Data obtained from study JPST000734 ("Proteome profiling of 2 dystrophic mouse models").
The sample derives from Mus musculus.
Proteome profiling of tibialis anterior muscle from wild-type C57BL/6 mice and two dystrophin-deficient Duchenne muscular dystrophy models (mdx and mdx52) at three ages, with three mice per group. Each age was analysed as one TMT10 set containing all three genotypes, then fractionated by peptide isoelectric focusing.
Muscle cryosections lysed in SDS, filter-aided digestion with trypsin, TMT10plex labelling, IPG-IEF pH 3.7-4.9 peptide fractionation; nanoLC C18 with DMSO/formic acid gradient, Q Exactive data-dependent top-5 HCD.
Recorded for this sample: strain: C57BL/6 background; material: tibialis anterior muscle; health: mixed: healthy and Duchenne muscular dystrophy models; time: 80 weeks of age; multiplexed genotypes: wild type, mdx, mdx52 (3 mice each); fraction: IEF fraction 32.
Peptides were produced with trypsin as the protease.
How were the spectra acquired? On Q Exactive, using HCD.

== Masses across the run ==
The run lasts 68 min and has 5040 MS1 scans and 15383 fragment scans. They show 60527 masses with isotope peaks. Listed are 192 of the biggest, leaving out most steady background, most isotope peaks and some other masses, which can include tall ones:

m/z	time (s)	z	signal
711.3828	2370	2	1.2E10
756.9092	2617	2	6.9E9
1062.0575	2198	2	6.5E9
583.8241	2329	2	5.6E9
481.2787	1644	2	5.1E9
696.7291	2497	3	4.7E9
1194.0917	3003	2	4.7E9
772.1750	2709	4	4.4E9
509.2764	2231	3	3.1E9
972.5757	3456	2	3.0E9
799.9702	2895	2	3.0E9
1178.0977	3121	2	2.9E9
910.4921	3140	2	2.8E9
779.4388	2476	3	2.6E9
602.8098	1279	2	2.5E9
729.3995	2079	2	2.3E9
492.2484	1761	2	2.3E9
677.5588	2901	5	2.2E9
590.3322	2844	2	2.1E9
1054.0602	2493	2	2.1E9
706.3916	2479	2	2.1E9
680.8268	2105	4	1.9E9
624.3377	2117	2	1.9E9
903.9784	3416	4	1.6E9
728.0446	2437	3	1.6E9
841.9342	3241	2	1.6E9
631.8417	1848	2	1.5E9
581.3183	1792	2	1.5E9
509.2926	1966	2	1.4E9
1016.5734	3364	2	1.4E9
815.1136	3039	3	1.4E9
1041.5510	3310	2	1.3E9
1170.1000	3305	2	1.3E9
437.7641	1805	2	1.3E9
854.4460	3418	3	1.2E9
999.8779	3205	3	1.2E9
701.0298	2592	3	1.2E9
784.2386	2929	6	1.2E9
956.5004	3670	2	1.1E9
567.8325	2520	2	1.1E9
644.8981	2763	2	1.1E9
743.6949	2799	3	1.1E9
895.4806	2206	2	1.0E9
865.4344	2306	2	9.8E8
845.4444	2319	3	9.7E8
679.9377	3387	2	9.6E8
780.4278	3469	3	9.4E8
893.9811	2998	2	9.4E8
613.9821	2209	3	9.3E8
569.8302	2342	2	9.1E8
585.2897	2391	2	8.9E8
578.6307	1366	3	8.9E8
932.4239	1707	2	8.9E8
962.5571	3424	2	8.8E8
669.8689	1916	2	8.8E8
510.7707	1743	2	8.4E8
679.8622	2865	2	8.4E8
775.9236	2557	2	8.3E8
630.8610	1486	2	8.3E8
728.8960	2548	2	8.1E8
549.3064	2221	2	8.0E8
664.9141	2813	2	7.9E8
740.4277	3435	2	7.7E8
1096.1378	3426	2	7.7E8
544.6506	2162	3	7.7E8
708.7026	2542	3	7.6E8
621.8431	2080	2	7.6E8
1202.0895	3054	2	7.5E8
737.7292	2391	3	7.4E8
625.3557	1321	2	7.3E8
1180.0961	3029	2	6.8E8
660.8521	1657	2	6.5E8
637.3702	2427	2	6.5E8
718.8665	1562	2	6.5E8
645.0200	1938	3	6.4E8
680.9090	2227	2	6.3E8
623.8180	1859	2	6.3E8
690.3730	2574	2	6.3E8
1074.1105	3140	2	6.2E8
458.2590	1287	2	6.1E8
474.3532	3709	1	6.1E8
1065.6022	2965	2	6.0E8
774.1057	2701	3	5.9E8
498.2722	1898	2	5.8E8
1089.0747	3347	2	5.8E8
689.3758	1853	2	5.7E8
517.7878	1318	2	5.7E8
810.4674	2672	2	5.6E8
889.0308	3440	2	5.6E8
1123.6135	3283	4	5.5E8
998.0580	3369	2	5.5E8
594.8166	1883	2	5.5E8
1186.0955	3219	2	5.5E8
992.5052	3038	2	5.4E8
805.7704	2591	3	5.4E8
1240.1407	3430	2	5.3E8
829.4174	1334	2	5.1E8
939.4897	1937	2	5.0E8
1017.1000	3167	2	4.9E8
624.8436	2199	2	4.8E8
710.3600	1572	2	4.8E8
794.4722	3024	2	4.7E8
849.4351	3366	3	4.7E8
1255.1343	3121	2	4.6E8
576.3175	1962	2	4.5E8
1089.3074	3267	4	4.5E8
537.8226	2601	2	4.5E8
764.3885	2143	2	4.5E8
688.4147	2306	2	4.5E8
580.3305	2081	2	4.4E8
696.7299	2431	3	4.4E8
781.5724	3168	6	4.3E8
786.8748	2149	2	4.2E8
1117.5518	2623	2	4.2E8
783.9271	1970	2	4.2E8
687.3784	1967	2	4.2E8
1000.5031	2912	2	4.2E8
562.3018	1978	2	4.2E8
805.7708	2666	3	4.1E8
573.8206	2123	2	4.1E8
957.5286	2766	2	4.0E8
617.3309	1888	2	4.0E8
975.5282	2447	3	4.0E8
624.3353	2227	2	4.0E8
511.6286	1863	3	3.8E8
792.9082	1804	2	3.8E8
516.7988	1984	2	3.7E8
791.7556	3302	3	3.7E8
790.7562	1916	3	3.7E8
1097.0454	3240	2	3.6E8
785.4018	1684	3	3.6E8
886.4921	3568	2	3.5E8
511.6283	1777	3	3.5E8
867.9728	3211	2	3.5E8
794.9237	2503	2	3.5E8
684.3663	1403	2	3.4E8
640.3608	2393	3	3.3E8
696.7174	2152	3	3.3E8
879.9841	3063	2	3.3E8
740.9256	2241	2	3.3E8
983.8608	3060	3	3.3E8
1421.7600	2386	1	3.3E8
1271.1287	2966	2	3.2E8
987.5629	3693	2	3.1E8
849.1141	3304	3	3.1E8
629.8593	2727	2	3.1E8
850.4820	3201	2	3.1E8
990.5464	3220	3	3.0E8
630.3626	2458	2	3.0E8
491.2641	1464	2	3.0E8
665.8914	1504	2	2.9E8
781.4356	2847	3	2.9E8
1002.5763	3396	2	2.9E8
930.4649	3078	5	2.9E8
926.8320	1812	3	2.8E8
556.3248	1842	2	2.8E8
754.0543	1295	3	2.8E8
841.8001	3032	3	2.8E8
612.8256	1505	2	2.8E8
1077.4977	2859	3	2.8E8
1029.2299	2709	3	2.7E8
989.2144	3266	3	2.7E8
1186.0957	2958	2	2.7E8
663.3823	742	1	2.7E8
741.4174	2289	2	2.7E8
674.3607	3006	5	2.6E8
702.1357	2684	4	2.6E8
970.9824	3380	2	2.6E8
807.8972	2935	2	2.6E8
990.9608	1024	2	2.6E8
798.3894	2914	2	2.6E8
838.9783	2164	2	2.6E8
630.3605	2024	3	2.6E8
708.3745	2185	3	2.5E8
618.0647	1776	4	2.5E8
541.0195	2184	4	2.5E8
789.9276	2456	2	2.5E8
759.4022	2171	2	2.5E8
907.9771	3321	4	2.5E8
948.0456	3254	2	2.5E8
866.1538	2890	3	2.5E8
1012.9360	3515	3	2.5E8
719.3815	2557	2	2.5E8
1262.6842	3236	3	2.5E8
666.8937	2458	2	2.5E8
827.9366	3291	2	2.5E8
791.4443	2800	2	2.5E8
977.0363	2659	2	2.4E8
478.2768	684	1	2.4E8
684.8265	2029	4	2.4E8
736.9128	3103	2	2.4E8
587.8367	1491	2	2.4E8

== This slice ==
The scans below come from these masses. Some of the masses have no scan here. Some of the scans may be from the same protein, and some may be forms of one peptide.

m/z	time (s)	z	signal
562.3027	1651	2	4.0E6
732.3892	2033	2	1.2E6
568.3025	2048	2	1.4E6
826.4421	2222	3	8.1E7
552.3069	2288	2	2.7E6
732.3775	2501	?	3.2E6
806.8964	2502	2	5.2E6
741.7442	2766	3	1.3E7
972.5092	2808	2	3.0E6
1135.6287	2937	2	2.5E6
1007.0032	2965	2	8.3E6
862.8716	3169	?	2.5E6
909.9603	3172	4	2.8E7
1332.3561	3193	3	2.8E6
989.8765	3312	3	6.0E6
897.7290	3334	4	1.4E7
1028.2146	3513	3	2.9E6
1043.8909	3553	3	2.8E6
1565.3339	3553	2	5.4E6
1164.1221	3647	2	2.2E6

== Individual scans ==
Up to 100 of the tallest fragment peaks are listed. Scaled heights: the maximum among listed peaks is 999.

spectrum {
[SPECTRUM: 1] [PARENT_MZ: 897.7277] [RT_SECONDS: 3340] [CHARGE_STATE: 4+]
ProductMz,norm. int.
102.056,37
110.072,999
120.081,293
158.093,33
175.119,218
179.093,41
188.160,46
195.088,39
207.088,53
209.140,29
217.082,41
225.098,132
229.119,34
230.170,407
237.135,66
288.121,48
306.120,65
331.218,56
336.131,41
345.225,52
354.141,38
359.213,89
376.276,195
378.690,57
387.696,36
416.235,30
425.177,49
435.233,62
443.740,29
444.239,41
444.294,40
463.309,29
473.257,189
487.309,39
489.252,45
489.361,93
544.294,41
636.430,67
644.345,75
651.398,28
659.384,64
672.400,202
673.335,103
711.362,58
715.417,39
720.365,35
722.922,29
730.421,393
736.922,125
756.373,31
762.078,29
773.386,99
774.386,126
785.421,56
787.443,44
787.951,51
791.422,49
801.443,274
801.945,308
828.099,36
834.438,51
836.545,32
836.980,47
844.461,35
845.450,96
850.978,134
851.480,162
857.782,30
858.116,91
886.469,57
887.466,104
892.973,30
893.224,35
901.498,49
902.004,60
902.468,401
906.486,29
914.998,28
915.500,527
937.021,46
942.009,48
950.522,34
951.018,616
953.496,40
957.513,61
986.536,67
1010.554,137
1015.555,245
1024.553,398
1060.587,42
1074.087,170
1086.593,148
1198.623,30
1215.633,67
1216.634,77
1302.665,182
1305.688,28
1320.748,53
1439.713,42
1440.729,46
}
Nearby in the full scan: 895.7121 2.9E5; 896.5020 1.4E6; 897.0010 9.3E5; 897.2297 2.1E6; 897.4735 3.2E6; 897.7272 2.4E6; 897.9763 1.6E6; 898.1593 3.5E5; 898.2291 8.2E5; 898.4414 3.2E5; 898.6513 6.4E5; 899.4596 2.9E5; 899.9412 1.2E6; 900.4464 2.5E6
Peak annotations: 110.072 (imm(H)), 951.018 (b13++), 915.500 (b12++), 230.170 (tag ion), 902.468 (y9), 1024.553 (b14++), 730.421 (y7), 801.945 (b10++ isotope), 120.081 (imm(F)), 801.443 (b10++), 1015.555 (y10), 175.119 (y1), 672.400 (b8++), 1302.665 (y13), 1074.087 (b15++), 851.480 (b11++ isotope), 1086.593 (y11), 850.978 (b11++), 225.098 (int HS), 774.386 (b5), 736.922 (b9++), 887.466 (b6), 673.335 (b4), 845.450 (y8), 858.116 (b19+++ isotope), 359.213 (b1), 1216.634 (y12 isotope), 986.536 (b7), 1215.633 (y12), 237.135 (int VH), 659.384 (y6), 711.362 (y14-H2O++), 331.218 (a1), 207.088 (int HS-H2O), 345.225 (y3), 425.177 (int HSEA), 288.121 (int SEA), 942.009 (b13-H2O++), 1439.713 (y14), 217.082 (int SE), 336.131 (int HSE-H2O), 544.294 (b3), 444.294 (y4), 715.417 (int VK(tmt)EE), 487.309 (int K(tmt)E), 354.141 (int HSE), 102.056 (imm(E)), 720.365 (y14++), 893.224 (precursor-NH3++++ isotope), 229.119 (int EV), 158.093 (y1-NH3), 756.373 (b5-H2O), 857.782 (b19+++), 416.235 (b2), 892.973 (precursor-NH3++++), 906.486 (b12-H2O++), 209.140 (int VH-CO), 762.078 (b16+++)
Plausible peptides:
1. (tmt)-EGQETLVK(tmt)EEVEAFVHSEALGDASQVAVR picked at isotope +2 [0.99]

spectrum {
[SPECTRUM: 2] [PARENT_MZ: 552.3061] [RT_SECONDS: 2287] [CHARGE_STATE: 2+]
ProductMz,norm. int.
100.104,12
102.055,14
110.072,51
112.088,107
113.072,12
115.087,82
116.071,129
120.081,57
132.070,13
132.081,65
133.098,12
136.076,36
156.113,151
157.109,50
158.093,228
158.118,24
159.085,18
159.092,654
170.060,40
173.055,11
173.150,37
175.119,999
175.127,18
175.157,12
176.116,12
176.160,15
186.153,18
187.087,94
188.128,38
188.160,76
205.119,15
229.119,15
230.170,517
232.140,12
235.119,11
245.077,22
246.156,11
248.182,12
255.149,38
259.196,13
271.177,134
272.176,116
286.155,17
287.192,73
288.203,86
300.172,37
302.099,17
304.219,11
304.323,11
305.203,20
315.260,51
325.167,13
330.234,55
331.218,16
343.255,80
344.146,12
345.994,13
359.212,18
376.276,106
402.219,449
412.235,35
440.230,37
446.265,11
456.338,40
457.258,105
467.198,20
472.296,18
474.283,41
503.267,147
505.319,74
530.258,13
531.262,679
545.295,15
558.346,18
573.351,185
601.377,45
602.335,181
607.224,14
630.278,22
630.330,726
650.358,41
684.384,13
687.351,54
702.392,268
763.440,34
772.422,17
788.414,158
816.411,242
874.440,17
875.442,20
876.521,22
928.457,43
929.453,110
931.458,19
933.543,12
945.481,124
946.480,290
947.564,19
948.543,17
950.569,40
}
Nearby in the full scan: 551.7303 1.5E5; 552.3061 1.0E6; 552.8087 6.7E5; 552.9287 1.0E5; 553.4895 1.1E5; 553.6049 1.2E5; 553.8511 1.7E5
Peak annotations: 175.119 (y1), 630.330 (b4), 531.262 (b3), 159.092 (imm(W)), 230.170 (tag ion), 402.219 (b2), 702.392 (y5), 816.411 (b5), 158.093 (y1-NH3), 573.351 (y4), 602.335 (a4), 788.414 (a5), 503.267 (a3), 271.177 (y2-NH3), 272.176 (int WL-CO), 112.088 (imm(R-NH3)), 457.258 (y3-NH3), 288.203 (y2), 287.192 (b1), 157.109 (y1-H2O), 474.283 (y3), 300.172 (int WL), 245.077 (int DE), 286.155 (int VW), 229.119 (int EV), 102.055 (imm(E)), 259.196 (a1), 684.384 (y5-H2O), 344.146 (int DEV)
Plausible peptides:
1. (tmt)-GDEVWLR [0.99]

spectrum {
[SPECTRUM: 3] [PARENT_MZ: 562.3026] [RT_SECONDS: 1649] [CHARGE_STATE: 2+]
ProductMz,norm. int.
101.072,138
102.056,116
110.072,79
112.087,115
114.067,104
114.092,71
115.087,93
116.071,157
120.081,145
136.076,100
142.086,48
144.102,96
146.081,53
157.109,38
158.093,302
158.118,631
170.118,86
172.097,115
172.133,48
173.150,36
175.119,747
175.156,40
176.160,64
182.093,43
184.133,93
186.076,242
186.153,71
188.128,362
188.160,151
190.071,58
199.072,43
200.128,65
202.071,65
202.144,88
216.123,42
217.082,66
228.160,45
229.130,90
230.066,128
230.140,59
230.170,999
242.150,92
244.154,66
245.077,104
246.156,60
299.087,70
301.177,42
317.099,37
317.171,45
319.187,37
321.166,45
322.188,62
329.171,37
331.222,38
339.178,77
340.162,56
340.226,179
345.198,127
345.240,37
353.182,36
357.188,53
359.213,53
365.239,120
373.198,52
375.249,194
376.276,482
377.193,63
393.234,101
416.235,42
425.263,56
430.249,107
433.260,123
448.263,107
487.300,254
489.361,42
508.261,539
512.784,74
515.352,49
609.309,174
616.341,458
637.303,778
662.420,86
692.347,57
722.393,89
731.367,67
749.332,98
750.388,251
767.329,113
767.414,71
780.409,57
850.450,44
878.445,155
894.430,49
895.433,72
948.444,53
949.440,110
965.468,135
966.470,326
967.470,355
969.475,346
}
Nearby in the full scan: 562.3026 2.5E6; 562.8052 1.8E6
Peak annotations: 230.170 (tag ion), 637.303 (b3), 175.119 (y1), 508.261 (b2), 616.341 (y5), 158.093 (y1-NH3), 487.300 (y4), 750.388 (b4), 609.309 (a3), 878.445 (b5), 101.072 (imm(Q)), 365.239 (a1), 102.056 (imm(E)), 112.087 (imm(R-NH3)), 393.234 (b1), 136.076 (imm(Y)), 229.130 (y2-NH3), 722.393 (a4), 731.367 (y6), 244.154 (y4++), 246.156 (y2), 357.188 (y3-NH3), 850.450 (a5), 157.109 (y1-H2O)
Plausible peptides:
1. (tmt)-YDELQAR [0.99]

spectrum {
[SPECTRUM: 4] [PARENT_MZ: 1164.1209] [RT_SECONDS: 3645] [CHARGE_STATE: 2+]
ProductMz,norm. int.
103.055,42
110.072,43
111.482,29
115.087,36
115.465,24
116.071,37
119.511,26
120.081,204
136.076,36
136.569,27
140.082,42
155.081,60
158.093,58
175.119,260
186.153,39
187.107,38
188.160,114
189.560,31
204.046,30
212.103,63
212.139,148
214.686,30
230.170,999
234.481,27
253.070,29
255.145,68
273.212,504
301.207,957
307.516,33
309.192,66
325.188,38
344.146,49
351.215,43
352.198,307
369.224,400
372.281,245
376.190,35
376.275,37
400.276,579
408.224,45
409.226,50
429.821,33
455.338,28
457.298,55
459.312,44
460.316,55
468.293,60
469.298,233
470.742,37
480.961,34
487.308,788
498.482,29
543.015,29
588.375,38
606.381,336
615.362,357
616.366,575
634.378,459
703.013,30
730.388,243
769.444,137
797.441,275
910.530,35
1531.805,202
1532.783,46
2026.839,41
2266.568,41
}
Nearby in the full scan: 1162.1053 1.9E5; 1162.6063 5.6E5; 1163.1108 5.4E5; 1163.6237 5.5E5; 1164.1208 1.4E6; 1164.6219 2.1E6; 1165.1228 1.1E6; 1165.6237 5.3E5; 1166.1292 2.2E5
Peak annotations: 230.170 (tag ion), 301.207 (b1), 487.308 (b3), 400.276 (b2), 616.366 (b4-H2O), 273.212 (a1), 634.378 (b4), 369.224 (y3), 615.362 (y5), 606.381 (a4), 352.198 (y3-NH3), 797.441 (b5), 175.119 (y1), 372.281 (a2), 730.388 (y6), 469.298 (b3-H2O), 120.081 (imm(F)), 769.444 (a5), 255.145 (y2-NH3), 212.103 (int PGG), 468.293 (y4), 155.081 (int PG), 158.093 (y1-NH3), 344.146 (int LDD), 459.312 (a3), 351.215 (y3-H2O), 325.188 (int PGGL), 187.107 (int VS), 136.076 (imm(Y)), 376.190 (int FLD)
Plausible peptides:
1. (tmt)-AVSFYPGGLTFLDDFVPPR [0.99]

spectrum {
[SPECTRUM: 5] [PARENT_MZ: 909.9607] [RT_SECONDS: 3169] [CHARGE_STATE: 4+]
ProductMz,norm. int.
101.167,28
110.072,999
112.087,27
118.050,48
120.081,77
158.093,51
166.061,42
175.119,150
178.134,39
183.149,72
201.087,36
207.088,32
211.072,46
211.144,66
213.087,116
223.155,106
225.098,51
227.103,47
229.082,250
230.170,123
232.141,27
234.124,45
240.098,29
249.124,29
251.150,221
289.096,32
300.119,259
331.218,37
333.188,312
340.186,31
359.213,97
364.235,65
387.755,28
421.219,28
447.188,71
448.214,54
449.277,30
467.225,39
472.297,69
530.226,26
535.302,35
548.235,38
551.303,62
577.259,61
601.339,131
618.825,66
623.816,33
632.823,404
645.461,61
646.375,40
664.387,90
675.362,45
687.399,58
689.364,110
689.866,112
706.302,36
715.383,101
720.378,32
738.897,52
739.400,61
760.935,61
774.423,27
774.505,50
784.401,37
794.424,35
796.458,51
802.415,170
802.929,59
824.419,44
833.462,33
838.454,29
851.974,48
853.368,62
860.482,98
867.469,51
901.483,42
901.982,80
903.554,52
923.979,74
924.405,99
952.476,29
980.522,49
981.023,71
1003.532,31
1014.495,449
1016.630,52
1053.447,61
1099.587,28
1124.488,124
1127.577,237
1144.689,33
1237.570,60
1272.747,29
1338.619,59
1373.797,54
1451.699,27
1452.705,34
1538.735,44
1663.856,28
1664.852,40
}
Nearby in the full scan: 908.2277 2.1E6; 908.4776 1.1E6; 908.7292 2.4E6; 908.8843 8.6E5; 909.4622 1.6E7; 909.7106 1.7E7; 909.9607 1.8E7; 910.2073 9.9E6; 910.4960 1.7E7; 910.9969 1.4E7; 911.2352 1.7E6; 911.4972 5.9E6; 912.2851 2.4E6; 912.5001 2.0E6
Peak annotations: 110.072 (imm(H)), 1014.495 (b7), 632.823 (b9++), 333.188 (y3), 300.119 (int SPD), 1127.577 (b8), 251.150 (int IH), 802.415 (b5), 175.119 (y1), 601.339 (b3), 1124.488 (y10), 230.170 (tag ion), 213.087 (int PD), 689.866 (b10++ isotope), 689.364 (b10++), 223.155 (int IH-CO), 715.383 (b4), 924.405 (y8), 359.213 (b1), 120.081 (imm(F)), 923.979 (b15++), 981.023 (b16++ isotope), 472.297 (b2), 364.235 (int IHI), 853.368 (y7), 577.259 (y5), 739.400 (b11++ isotope), 1053.447 (y9), 1237.570 (y11), 802.929 (b12++), 1338.619 (y12), 448.214 (y4), 738.897 (b11++), 158.093 (y1-NH3), 225.098 (int HS), 980.522 (b16++), 1538.735 (y14), 331.218 (a1), 784.401 (b5-H2O), 706.302 (y6), 201.087 (int AE), 1452.705 (y13 isotope), 623.816 (b9-H2O++), 207.088 (int HS-H2O), 838.454 (b13++), 1099.587 (a8), 112.087 (imm(R-NH3)), 774.423 (a5), 1451.699 (y13), 232.141 (y2)
Plausible peptides:
1. (tmt)-ELENSPDIHIVQAGNLHSLTIAEAFEEDTGR picked at isotope +2 [0.95]

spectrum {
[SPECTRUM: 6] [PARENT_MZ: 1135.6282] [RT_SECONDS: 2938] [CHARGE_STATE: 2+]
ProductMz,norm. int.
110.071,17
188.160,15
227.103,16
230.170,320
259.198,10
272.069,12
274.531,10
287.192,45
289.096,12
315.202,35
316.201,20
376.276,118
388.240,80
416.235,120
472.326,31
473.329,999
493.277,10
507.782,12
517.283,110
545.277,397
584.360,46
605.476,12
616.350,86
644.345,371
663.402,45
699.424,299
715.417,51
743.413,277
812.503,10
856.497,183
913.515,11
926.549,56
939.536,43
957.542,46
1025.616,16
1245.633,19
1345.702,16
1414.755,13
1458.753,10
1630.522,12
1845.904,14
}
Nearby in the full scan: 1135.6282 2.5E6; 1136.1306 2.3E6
Peak annotations: 473.329 (y2), 545.277 (b3), 644.345 (b4), 230.170 (tag ion), 699.424 (y4), 743.413 (b5), 856.497 (b6), 416.235 (b2), 376.276 (y1), 517.283 (a3), 616.350 (a4), 388.240 (a2), 926.549 (y7), 715.417 (a5), 584.360 (y3-H2O), 957.542 (b7), 287.192 (b1), 939.536 (b7-H2O), 1245.633 (b9), 227.103 (int PE), 1025.616 (y8), 1414.755 (y11), 289.096 (int C(cam)Q), 259.198 (a1), 812.503 (y5), 1458.753 (b12)
Plausible peptides:
1. (tmt)-GEEVVLTC(cam)QVGGLPEPK(tmt) [0.99]

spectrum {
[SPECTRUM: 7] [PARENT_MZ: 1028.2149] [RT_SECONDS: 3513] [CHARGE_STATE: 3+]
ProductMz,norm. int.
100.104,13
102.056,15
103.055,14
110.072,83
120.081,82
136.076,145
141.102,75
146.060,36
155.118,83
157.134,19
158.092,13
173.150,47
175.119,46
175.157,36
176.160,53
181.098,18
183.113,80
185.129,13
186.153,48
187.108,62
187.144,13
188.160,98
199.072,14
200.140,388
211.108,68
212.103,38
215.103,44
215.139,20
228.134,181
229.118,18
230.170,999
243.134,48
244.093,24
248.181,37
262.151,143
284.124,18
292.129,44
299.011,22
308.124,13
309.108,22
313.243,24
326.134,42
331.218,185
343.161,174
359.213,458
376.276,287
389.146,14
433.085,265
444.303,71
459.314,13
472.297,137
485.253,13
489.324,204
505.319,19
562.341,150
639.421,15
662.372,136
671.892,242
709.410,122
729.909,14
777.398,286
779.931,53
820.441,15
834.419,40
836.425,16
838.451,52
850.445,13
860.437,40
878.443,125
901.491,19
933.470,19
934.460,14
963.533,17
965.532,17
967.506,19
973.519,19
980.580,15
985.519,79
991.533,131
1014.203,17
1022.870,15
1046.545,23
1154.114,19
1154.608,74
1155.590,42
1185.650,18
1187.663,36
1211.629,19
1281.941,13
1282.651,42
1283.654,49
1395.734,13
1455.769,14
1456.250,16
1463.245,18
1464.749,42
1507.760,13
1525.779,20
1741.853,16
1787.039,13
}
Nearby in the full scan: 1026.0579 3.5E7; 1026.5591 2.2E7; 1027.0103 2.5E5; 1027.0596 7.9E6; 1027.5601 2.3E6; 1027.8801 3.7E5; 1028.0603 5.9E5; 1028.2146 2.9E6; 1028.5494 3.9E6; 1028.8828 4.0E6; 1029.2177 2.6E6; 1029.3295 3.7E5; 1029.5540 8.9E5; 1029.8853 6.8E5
Peak annotations: 230.170 (tag ion), 359.213 (b1), 376.276 (y1), 777.398 (b4), 671.892 (y7++), 331.218 (a1), 562.341 (y3), 136.076 (imm(Y)), 472.297 (b2), 662.372 (b3), 991.533 (b6), 878.443 (b5), 709.410 (y4), 120.081 (imm(F)), 985.519 (y6), 444.303 (a2), 779.931 (y9++), 838.451 (y5), 1283.654 (b8 isotope), 243.134 (int LE), 292.129 (int YQ), 1282.651 (b8), 860.437 (b5-H2O), 1046.545 (y13++), 215.139 (int TL), 973.519 (b6-H2O), 967.506 (y6-H2O), 505.319 (y2), 963.533 (a6), 820.441 (y5-H2O), 102.056 (imm(E)), 1395.734 (b9), 1507.760 (b10-NH3), 187.144 (int TL-CO)
Plausible peptides:
1. (tmt)-ELW(kyn)DTLYQLETDK(tmt)FEFGEK(tmt) [0.90]

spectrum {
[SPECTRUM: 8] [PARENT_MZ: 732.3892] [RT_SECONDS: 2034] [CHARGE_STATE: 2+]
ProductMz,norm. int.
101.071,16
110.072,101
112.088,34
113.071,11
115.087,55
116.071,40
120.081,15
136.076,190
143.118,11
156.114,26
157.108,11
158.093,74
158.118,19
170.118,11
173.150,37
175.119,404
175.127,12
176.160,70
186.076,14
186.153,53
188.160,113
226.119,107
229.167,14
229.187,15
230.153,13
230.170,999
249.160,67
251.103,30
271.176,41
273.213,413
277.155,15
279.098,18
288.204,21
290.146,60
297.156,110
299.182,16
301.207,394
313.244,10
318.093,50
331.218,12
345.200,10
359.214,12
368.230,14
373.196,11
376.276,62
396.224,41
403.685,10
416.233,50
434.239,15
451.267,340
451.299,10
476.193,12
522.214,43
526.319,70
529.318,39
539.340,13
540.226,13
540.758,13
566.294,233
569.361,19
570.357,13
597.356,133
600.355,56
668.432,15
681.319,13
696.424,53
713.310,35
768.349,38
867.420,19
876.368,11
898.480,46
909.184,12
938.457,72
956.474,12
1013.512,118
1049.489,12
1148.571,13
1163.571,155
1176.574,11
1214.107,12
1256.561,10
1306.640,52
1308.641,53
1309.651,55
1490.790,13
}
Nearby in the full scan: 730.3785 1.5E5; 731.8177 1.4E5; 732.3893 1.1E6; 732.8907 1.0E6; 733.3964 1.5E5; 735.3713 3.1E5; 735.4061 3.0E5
Peak annotations: 230.170 (tag ion), 273.213 (a1), 175.119 (y1), 301.207 (b1), 451.267 (y3), 566.294 (y4), 136.076 (imm(Y)), 1163.571 (y10), 597.356 (b4), 1013.512 (b8), 297.156 (int PQA), 226.119 (int PQ), 158.093 (y1-NH3), 938.457 (y8), 526.319 (b3), 249.160 (int YI-CO), 696.424 (b5), 318.093 (int SDD), 898.480 (b7), 271.176 (y2-NH3), 396.224 (int PQAV), 768.349 (y6), 112.088 (imm(R-NH3)), 251.103 (int DY-CO), 288.204 (y2), 867.420 (y7), 569.361 (a4), 279.098 (int DY), 101.071 (imm(Q)), 277.155 (int YI), 668.432 (a5), 434.239 (y3-NH3), 1148.571 (a9), 681.319 (y5), 1049.489 (y9-NH3), 157.108 (y1-H2O), 1176.574 (b9)
Plausible peptides:
1. (tmt)-APQAVSDDYIR [0.99]

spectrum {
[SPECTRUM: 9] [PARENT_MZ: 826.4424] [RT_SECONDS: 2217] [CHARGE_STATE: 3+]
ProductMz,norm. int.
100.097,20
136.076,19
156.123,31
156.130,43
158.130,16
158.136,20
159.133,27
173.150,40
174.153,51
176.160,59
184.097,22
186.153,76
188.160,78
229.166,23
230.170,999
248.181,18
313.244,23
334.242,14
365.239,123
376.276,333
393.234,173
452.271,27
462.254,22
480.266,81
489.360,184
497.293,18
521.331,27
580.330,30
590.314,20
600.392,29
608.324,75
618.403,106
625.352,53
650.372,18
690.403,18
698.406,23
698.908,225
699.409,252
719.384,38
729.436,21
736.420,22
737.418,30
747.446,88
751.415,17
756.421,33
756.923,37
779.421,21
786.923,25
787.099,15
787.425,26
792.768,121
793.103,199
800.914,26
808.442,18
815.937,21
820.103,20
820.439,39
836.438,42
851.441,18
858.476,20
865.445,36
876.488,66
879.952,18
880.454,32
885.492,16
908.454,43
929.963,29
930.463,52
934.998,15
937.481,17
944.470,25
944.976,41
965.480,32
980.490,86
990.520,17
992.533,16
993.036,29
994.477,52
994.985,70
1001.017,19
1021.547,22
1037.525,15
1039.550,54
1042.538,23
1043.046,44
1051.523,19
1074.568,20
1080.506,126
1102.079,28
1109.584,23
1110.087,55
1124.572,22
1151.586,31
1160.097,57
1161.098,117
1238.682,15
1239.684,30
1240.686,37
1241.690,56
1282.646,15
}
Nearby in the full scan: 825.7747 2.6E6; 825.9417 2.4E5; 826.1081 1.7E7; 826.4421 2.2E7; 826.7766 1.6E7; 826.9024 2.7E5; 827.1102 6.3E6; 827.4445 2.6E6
Peak annotations: no ion series assigned
Plausible peptides: no peptide assigned

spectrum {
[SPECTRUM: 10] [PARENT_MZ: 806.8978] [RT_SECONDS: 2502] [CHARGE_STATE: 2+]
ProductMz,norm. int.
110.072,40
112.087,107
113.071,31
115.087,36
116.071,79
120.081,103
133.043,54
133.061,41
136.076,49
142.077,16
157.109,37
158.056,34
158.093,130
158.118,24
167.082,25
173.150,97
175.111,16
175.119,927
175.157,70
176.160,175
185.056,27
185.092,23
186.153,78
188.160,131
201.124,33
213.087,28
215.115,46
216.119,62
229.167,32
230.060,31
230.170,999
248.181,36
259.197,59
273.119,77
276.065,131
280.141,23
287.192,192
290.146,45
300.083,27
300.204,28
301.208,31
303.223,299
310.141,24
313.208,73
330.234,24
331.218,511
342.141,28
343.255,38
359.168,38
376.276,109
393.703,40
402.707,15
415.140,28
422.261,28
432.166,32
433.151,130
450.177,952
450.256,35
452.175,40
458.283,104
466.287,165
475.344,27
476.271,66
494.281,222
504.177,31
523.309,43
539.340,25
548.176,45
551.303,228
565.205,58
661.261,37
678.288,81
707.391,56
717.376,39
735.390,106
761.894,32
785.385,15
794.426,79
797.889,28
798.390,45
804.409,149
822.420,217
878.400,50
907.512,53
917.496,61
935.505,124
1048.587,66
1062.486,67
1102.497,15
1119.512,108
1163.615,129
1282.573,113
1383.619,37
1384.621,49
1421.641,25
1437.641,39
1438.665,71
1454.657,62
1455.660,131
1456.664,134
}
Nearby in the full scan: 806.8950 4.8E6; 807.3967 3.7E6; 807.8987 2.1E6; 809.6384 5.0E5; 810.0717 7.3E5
Peak annotations: 230.170 (tag ion), 450.177 (y3), 175.119 (y1), 331.218 (b1), 303.223 (a1), 551.303 (b3), 494.281 (b2), 822.420 (b6), 466.287 (a2), 804.409 (b6-H2O), 276.065 (int DC(cam)), 433.151 (y3-NH3), 158.093 (y1-NH3), 1163.615 (b9), 935.505 (b7), 1282.573 (y11), 1119.512 (y10), 112.087 (imm(R-NH3)), 735.390 (b5), 678.288 (y5), 794.426 (a6), 273.119 (y2-NH3), 1438.665 (b11), 1062.486 (y9), 476.271 (b2-H2O), 1048.587 (b8), 917.496 (b7-H2O), 565.205 (y4), 707.391 (a5), 133.043 (imm(C(cam))), 907.512 (a7), 878.400 (y7), 136.076 (imm(Y)), 290.146 (y2), 548.176 (y4-NH3), 798.390 (precursor-NH3++), 523.309 (a3), 717.376 (b5-H2O), 661.261 (y5-NH3), 157.109 (y1-H2O), 201.124 (int SI), 432.166 (y3-H2O), 504.177 (int LDC(cam)D), 797.889 (precursor-H2O++), 167.082 (int PS-H2O), 185.092 (int PS)
Plausible peptides:
1. (tmt)-TYGPSSILDC(cam)DR [0.99]

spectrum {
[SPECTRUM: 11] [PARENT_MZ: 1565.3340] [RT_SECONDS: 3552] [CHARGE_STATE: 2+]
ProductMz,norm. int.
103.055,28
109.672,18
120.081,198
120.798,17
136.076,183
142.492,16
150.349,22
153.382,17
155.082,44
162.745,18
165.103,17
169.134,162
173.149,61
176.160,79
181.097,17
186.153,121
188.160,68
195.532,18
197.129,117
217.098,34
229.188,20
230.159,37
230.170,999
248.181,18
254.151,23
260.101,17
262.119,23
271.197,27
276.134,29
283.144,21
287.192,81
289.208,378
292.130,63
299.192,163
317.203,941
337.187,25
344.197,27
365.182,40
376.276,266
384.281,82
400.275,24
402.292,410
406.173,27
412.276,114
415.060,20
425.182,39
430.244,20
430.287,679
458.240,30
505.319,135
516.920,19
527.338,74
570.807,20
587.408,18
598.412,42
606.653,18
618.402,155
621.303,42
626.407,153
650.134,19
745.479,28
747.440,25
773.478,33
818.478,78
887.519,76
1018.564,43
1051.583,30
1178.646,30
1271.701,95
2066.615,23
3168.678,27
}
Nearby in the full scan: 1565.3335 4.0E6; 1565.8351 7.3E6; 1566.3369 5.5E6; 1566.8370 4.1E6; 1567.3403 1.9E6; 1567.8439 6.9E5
Peak annotations: 230.170 (tag ion), 317.203 (b1), 430.287 (b2), 402.292 (a2), 289.208 (a1), 376.276 (y1), 120.081 (imm(F)), 136.076 (imm(Y)), 169.134 (int PV-CO), 618.402 (y3), 626.407 (b4), 505.319 (y2), 197.129 (int PV), 412.276 (b2-H2O), 1271.701 (y10), 818.478 (y5), 887.519 (b6), 527.338 (b3), 292.130 (int YQ), 155.082 (int PG), 1018.564 (y7), 598.412 (a4), 621.303 (int PVFNY), 425.182 (int FNY), 773.478 (b5), 458.240 (int PVFN), 1178.646 (b8), 276.134 (int FQ), 745.479 (a5), 344.197 (int PVF), 406.173 (int NYQ), 747.440 (y4), 254.151 (int PGV), 262.119 (int FN)
Plausible peptides:
1. (tmt)-SIPVFNYQLYFQEPGVAEAELEK(tmt) [0.99]

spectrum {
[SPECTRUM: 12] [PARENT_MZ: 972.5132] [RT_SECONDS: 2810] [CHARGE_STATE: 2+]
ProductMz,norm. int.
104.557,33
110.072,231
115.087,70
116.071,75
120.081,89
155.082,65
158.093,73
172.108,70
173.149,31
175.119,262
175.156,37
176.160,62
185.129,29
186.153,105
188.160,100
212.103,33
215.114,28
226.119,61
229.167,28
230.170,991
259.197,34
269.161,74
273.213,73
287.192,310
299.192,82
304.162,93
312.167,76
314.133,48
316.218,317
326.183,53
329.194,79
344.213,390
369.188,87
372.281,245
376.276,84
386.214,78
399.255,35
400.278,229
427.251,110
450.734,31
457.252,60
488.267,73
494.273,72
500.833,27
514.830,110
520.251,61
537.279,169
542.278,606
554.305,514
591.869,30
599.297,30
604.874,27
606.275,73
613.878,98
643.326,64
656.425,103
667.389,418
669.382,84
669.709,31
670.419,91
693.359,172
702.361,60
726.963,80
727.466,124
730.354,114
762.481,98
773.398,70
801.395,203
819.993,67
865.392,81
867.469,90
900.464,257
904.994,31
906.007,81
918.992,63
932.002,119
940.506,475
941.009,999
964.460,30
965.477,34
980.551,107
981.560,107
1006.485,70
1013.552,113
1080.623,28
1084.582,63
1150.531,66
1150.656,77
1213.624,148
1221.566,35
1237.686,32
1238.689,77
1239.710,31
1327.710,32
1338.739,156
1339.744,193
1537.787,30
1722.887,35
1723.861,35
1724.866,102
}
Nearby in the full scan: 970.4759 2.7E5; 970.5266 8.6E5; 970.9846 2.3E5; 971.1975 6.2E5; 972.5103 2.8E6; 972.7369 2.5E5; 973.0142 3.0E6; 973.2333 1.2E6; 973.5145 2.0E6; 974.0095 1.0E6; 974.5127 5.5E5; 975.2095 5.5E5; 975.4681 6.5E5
Peak annotations: 941.009 (precursor-CH4SO++ isotope), 230.170 (tag ion), 542.278 (b3-CH4SO), 554.305 (y6), 940.506 (precursor-CH4SO++), 667.389 (y7), 344.213 (b1), 316.218 (a1), 175.119 (y1), 900.464 (b7-CH4SO), 801.395 (b6-CH4SO), 1339.744 (y14 isotope), 537.279 (y6-NH3), 1338.739 (y14), 1213.624 (b10-CH4SO), 730.354 (b5-CH4SO), 1013.552 (b8-CH4SO), 427.251 (b2-CH4SO), 981.560 (y10 isotope), 980.551 (y10), 867.469 (y9), 369.188 (y4-NH3), 865.392 (b6), 329.194 (y3), 386.214 (y4), 1150.656 (y12), 312.167 (y3-NH3), 158.093 (y1-NH3), 606.275 (b3), 643.326 (b4-CH4SO), 1084.582 (b9-CH4SO), 226.119 (int PAG), 457.252 (y5), 212.103 (int GPG), 1237.686 (y13), 964.460 (b7), 215.114 (y2-NH3)
Plausible peptides:
1. (tmt)-NM(ox)DTSAVLAEIPAGPGR [0.99]

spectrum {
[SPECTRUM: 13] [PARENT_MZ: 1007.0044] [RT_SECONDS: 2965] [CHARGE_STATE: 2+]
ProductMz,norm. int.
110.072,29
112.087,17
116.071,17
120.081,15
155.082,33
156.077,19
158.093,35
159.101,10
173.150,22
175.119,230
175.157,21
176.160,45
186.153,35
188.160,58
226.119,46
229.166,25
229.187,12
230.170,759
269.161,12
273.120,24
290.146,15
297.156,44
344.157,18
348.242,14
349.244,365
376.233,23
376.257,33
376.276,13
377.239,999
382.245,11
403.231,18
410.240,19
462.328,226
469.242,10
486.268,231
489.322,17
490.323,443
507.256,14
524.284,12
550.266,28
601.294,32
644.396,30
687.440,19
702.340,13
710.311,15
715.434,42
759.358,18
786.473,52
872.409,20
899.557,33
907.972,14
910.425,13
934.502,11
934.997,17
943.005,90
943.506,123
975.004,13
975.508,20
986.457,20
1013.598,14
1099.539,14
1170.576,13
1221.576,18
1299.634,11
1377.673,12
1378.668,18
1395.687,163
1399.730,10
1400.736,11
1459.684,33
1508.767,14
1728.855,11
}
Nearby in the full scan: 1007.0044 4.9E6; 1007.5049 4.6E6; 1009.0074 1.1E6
Peak annotations: 377.239 (b1), 230.170 (tag ion), 490.323 (b2), 349.244 (a1), 486.268 (y4-CH4SO), 175.119 (y1), 462.328 (a2), 786.473 (b6), 226.119 (int PGA), 297.156 (int PGAA), 715.434 (b5), 158.093 (y1-NH3), 155.082 (int PG), 1459.684 (y14-CH4SO), 899.557 (b7), 601.294 (y5-CH4SO), 644.396 (b4), 550.266 (y4), 273.120 (y2-NH3), 975.508 (precursor-CH4SO++ isotope), 410.240 (int PGAAL), 687.440 (a5), 403.231 (y3), 112.087 (imm(R-NH3)), 120.081 (imm(F)), 290.146 (y2), 1013.598 (b8), 702.340 (y6-CH4SO), 975.004 (precursor-CH4SO++), 524.284 (int PGAALN)
Plausible peptides:
1. (tmt)-FIPGAALNSM(ox)TDM(ox)LDR [0.99]

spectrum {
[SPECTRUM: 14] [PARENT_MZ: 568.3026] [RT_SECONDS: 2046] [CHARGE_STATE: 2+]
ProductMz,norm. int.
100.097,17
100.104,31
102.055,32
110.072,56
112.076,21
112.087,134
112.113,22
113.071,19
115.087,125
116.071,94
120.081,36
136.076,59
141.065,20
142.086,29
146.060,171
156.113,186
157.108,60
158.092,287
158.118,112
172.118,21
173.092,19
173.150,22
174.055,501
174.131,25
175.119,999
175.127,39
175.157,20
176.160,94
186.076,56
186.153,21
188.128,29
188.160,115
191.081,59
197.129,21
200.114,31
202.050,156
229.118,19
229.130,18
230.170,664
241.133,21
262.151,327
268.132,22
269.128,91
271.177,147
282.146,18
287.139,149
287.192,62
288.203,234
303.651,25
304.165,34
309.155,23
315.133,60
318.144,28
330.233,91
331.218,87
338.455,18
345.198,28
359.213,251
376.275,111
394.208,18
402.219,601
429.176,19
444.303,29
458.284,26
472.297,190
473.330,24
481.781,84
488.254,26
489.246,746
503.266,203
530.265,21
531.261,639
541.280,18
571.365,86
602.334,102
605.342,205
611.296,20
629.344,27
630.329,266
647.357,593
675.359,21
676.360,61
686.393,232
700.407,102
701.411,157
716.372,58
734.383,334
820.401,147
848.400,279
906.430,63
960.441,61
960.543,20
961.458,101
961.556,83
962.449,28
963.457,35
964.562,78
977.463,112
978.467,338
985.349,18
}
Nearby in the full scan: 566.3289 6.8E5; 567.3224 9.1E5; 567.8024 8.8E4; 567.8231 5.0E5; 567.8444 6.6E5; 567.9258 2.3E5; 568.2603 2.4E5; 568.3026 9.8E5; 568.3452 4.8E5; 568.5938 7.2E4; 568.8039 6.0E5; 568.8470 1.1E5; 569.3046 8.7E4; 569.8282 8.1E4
Relative to scan 2, this peptide measures about 31.99 Da heavier. Recurring here: scan 2's b1, b2, b3, b4, y1 and y2. Moved by the same mass: scan 2's b5 to 848.400, y4 to 605.342, y5 to 734.383.
Peak annotations: 175.119 (y1), 489.246 (y3-NH3), 230.170 (tag ion), 531.261 (b3), 402.219 (b2), 734.383 (y5), 158.092 (y1-NH3), 848.400 (b5), 630.329 (b4), 288.203 (y2), 605.342 (y4), 503.266 (a3), 820.401 (a5), 271.177 (y2-NH3), 112.087 (imm(R-NH3)), 602.334 (a4), 287.192 (b1), 157.108 (y1-H2O), 716.372 (y5-H2O), 102.055 (imm(E)), 318.144 (int VW(diox)), 229.118 (int EV)
Plausible peptides:
1. (tmt)-GDEVW(diox)LR [0.90]

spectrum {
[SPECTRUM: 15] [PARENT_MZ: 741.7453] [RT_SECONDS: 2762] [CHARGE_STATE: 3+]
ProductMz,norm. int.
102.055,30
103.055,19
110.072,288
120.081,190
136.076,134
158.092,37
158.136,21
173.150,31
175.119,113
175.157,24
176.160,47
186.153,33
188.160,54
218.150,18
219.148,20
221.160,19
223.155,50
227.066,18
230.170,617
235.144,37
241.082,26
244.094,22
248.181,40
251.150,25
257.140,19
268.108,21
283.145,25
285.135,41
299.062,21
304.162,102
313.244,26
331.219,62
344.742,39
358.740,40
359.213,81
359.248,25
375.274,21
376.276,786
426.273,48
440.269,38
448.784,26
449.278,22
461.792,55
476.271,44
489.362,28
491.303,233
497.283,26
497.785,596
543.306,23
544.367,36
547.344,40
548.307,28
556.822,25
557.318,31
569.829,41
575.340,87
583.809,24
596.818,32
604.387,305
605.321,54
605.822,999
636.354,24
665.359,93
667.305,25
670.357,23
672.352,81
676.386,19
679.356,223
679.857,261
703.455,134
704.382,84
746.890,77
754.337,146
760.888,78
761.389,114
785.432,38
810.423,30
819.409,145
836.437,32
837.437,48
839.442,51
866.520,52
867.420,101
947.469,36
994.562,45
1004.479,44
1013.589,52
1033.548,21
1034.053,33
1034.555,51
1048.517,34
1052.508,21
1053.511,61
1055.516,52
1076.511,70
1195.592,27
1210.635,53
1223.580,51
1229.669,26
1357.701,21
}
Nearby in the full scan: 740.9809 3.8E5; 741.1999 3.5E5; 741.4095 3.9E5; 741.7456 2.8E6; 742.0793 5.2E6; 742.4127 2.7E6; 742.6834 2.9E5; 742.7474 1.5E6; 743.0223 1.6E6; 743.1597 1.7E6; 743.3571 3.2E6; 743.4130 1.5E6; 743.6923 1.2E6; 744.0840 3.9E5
Peak annotations: 605.822 (b6++), 376.276 (y1), 230.170 (tag ion), 497.785 (b4++), 604.387 (y3), 679.857 (b7++ isotope), 491.303 (y2), 679.356 (b7++), 120.081 (imm(F)), 136.076 (imm(Y)), 703.455 (y4), 761.389 (b8++ isotope), 359.213 (b1), 760.888 (b8++), 331.219 (a1), 1210.635 (b6), 866.520 (y5), 1013.589 (y6), 994.562 (b4), 358.740 (b2++), 440.269 (b3++), 596.818 (b6-H2O++), 810.423 (b9++), 102.055 (imm(E)), 548.307 (b5++), 1229.669 (y8), 359.248 (y1-NH3), 636.354 (int K(tmt)YD), 670.357 (b7-H2O++), 1357.701 (b7)
Plausible peptides:
1. (tmt)-EK(tmt)YDTDFYVLDK(tmt) [0.99]

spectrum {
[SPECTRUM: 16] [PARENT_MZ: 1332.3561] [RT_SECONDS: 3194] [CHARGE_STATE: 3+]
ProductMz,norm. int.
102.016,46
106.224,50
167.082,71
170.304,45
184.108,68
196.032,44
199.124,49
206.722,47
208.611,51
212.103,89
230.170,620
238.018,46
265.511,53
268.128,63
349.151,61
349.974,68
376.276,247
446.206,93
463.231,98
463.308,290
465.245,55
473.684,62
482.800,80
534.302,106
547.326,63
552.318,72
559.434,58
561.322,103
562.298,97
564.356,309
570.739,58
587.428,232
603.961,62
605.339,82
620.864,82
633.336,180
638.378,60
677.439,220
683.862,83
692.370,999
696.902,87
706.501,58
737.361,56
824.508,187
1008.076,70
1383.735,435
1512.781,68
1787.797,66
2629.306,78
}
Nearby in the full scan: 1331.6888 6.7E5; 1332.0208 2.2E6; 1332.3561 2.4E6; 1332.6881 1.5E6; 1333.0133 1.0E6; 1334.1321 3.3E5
Peak annotations: 692.370 (b8++), 230.170 (tag ion), 1383.735 (b8), 564.356 (y3), 463.308 (y2), 376.276 (y1), 587.428 (b1), 677.439 (y4), 824.508 (y5), 561.322 (b6++), 212.103 (int PN), 683.862 (b8-NH3++), 552.318 (b6-H2O++), 184.108 (int PN-CO), 268.128 (int PP(ox)G), 547.326 (y3-NH3), 706.501 (a2), 559.434 (a1)
Plausible peptides:
1. (tmt)-K(tmt)FGNSEFDPP(ox)GPNVATTTVSDDVSMTFITSK(tmt) picked at isotope +2 [0.45]
2. (tmt)-K(tmt)FGNSEFDPPGPNVATTTVSDDVSM(ox)TFITSK(tmt) picked at isotope +2 [0.35]

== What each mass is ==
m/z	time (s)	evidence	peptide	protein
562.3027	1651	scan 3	(tmt)-YDELQAR	Golga3
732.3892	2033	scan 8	(tmt)-APQAVSDDYIR	Mypn
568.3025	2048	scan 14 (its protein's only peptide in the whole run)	(tmt)-GDEVW(diox)LR	C1qtnf3 (rests on one peptide)
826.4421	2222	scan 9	unknown	-
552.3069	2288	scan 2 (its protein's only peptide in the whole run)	(tmt)-GDEVWLR	C1qtnf3 (rests on one peptide)
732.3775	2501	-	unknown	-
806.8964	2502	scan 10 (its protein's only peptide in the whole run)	(tmt)-TYGPSSILDC(cam)DR	Usp2 (rests on one peptide)
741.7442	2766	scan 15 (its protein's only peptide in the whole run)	(tmt)-EK(tmt)YDTDFYVLDK(tmt)	Dars1 (rests on one peptide)
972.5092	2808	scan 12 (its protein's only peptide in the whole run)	(tmt)-NM(ox)DTSAVLAEIPAGPGR	Nrbp1 (rests on one peptide)
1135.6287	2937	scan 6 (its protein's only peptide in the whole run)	(tmt)-GEEVVLTC(cam)QVGGLPEPK(tmt)	Obsl1 (rests on one peptide)
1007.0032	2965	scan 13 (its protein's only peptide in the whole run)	(tmt)-FIPGAALNSM(ox)TDM(ox)LDR	Iars2 (rests on one peptide)
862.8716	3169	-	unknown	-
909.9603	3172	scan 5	(tmt)-ELENSPDIHIVQAGNLHSLTIAEAFEEDTGR picked at isotope +2	Mypn
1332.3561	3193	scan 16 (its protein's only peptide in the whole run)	(tmt)-K(tmt)FGNSEFDPP(ox)GPNVATTTVSDDVSMTFITSK(tmt) picked at isotope +2 (site uncertain)	Eif3g (rests on one peptide)
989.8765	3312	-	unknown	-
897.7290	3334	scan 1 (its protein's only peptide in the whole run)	(tmt)-EGQETLVK(tmt)EEVEAFVHSEALGDASQVAVR picked at isotope +2	Carns1 (rests on one peptide)
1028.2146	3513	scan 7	(tmt)-ELW(kyn)DTLYQLETDK(tmt)FEFGEK(tmt)	Tnnt3
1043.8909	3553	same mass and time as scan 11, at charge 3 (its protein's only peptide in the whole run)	(tmt)-SIPVFNYQLYFQEPGVAEAELEK(tmt)	Ephx2 (rests on one peptide)
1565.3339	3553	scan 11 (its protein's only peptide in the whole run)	(tmt)-SIPVFNYQLYFQEPGVAEAELEK(tmt)	Ephx2 (rests on one peptide)
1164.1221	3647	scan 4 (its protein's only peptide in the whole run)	(tmt)-AVSFYPGGLTFLDDFVPPR	Carns1 (rests on one peptide)

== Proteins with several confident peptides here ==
- Scans 1 and 4: 2 peptides of Carnosine synthase 1 (Carns1, Q6ZPS2). These scans cover residues 29-47 and 137-165 of its 827 residues.
- Scans 5 and 8: 2 peptides of Myopalladin (Mypn, Q5DTJ9). These scans cover residues 306-336 and 863-873 of its 1315 residues.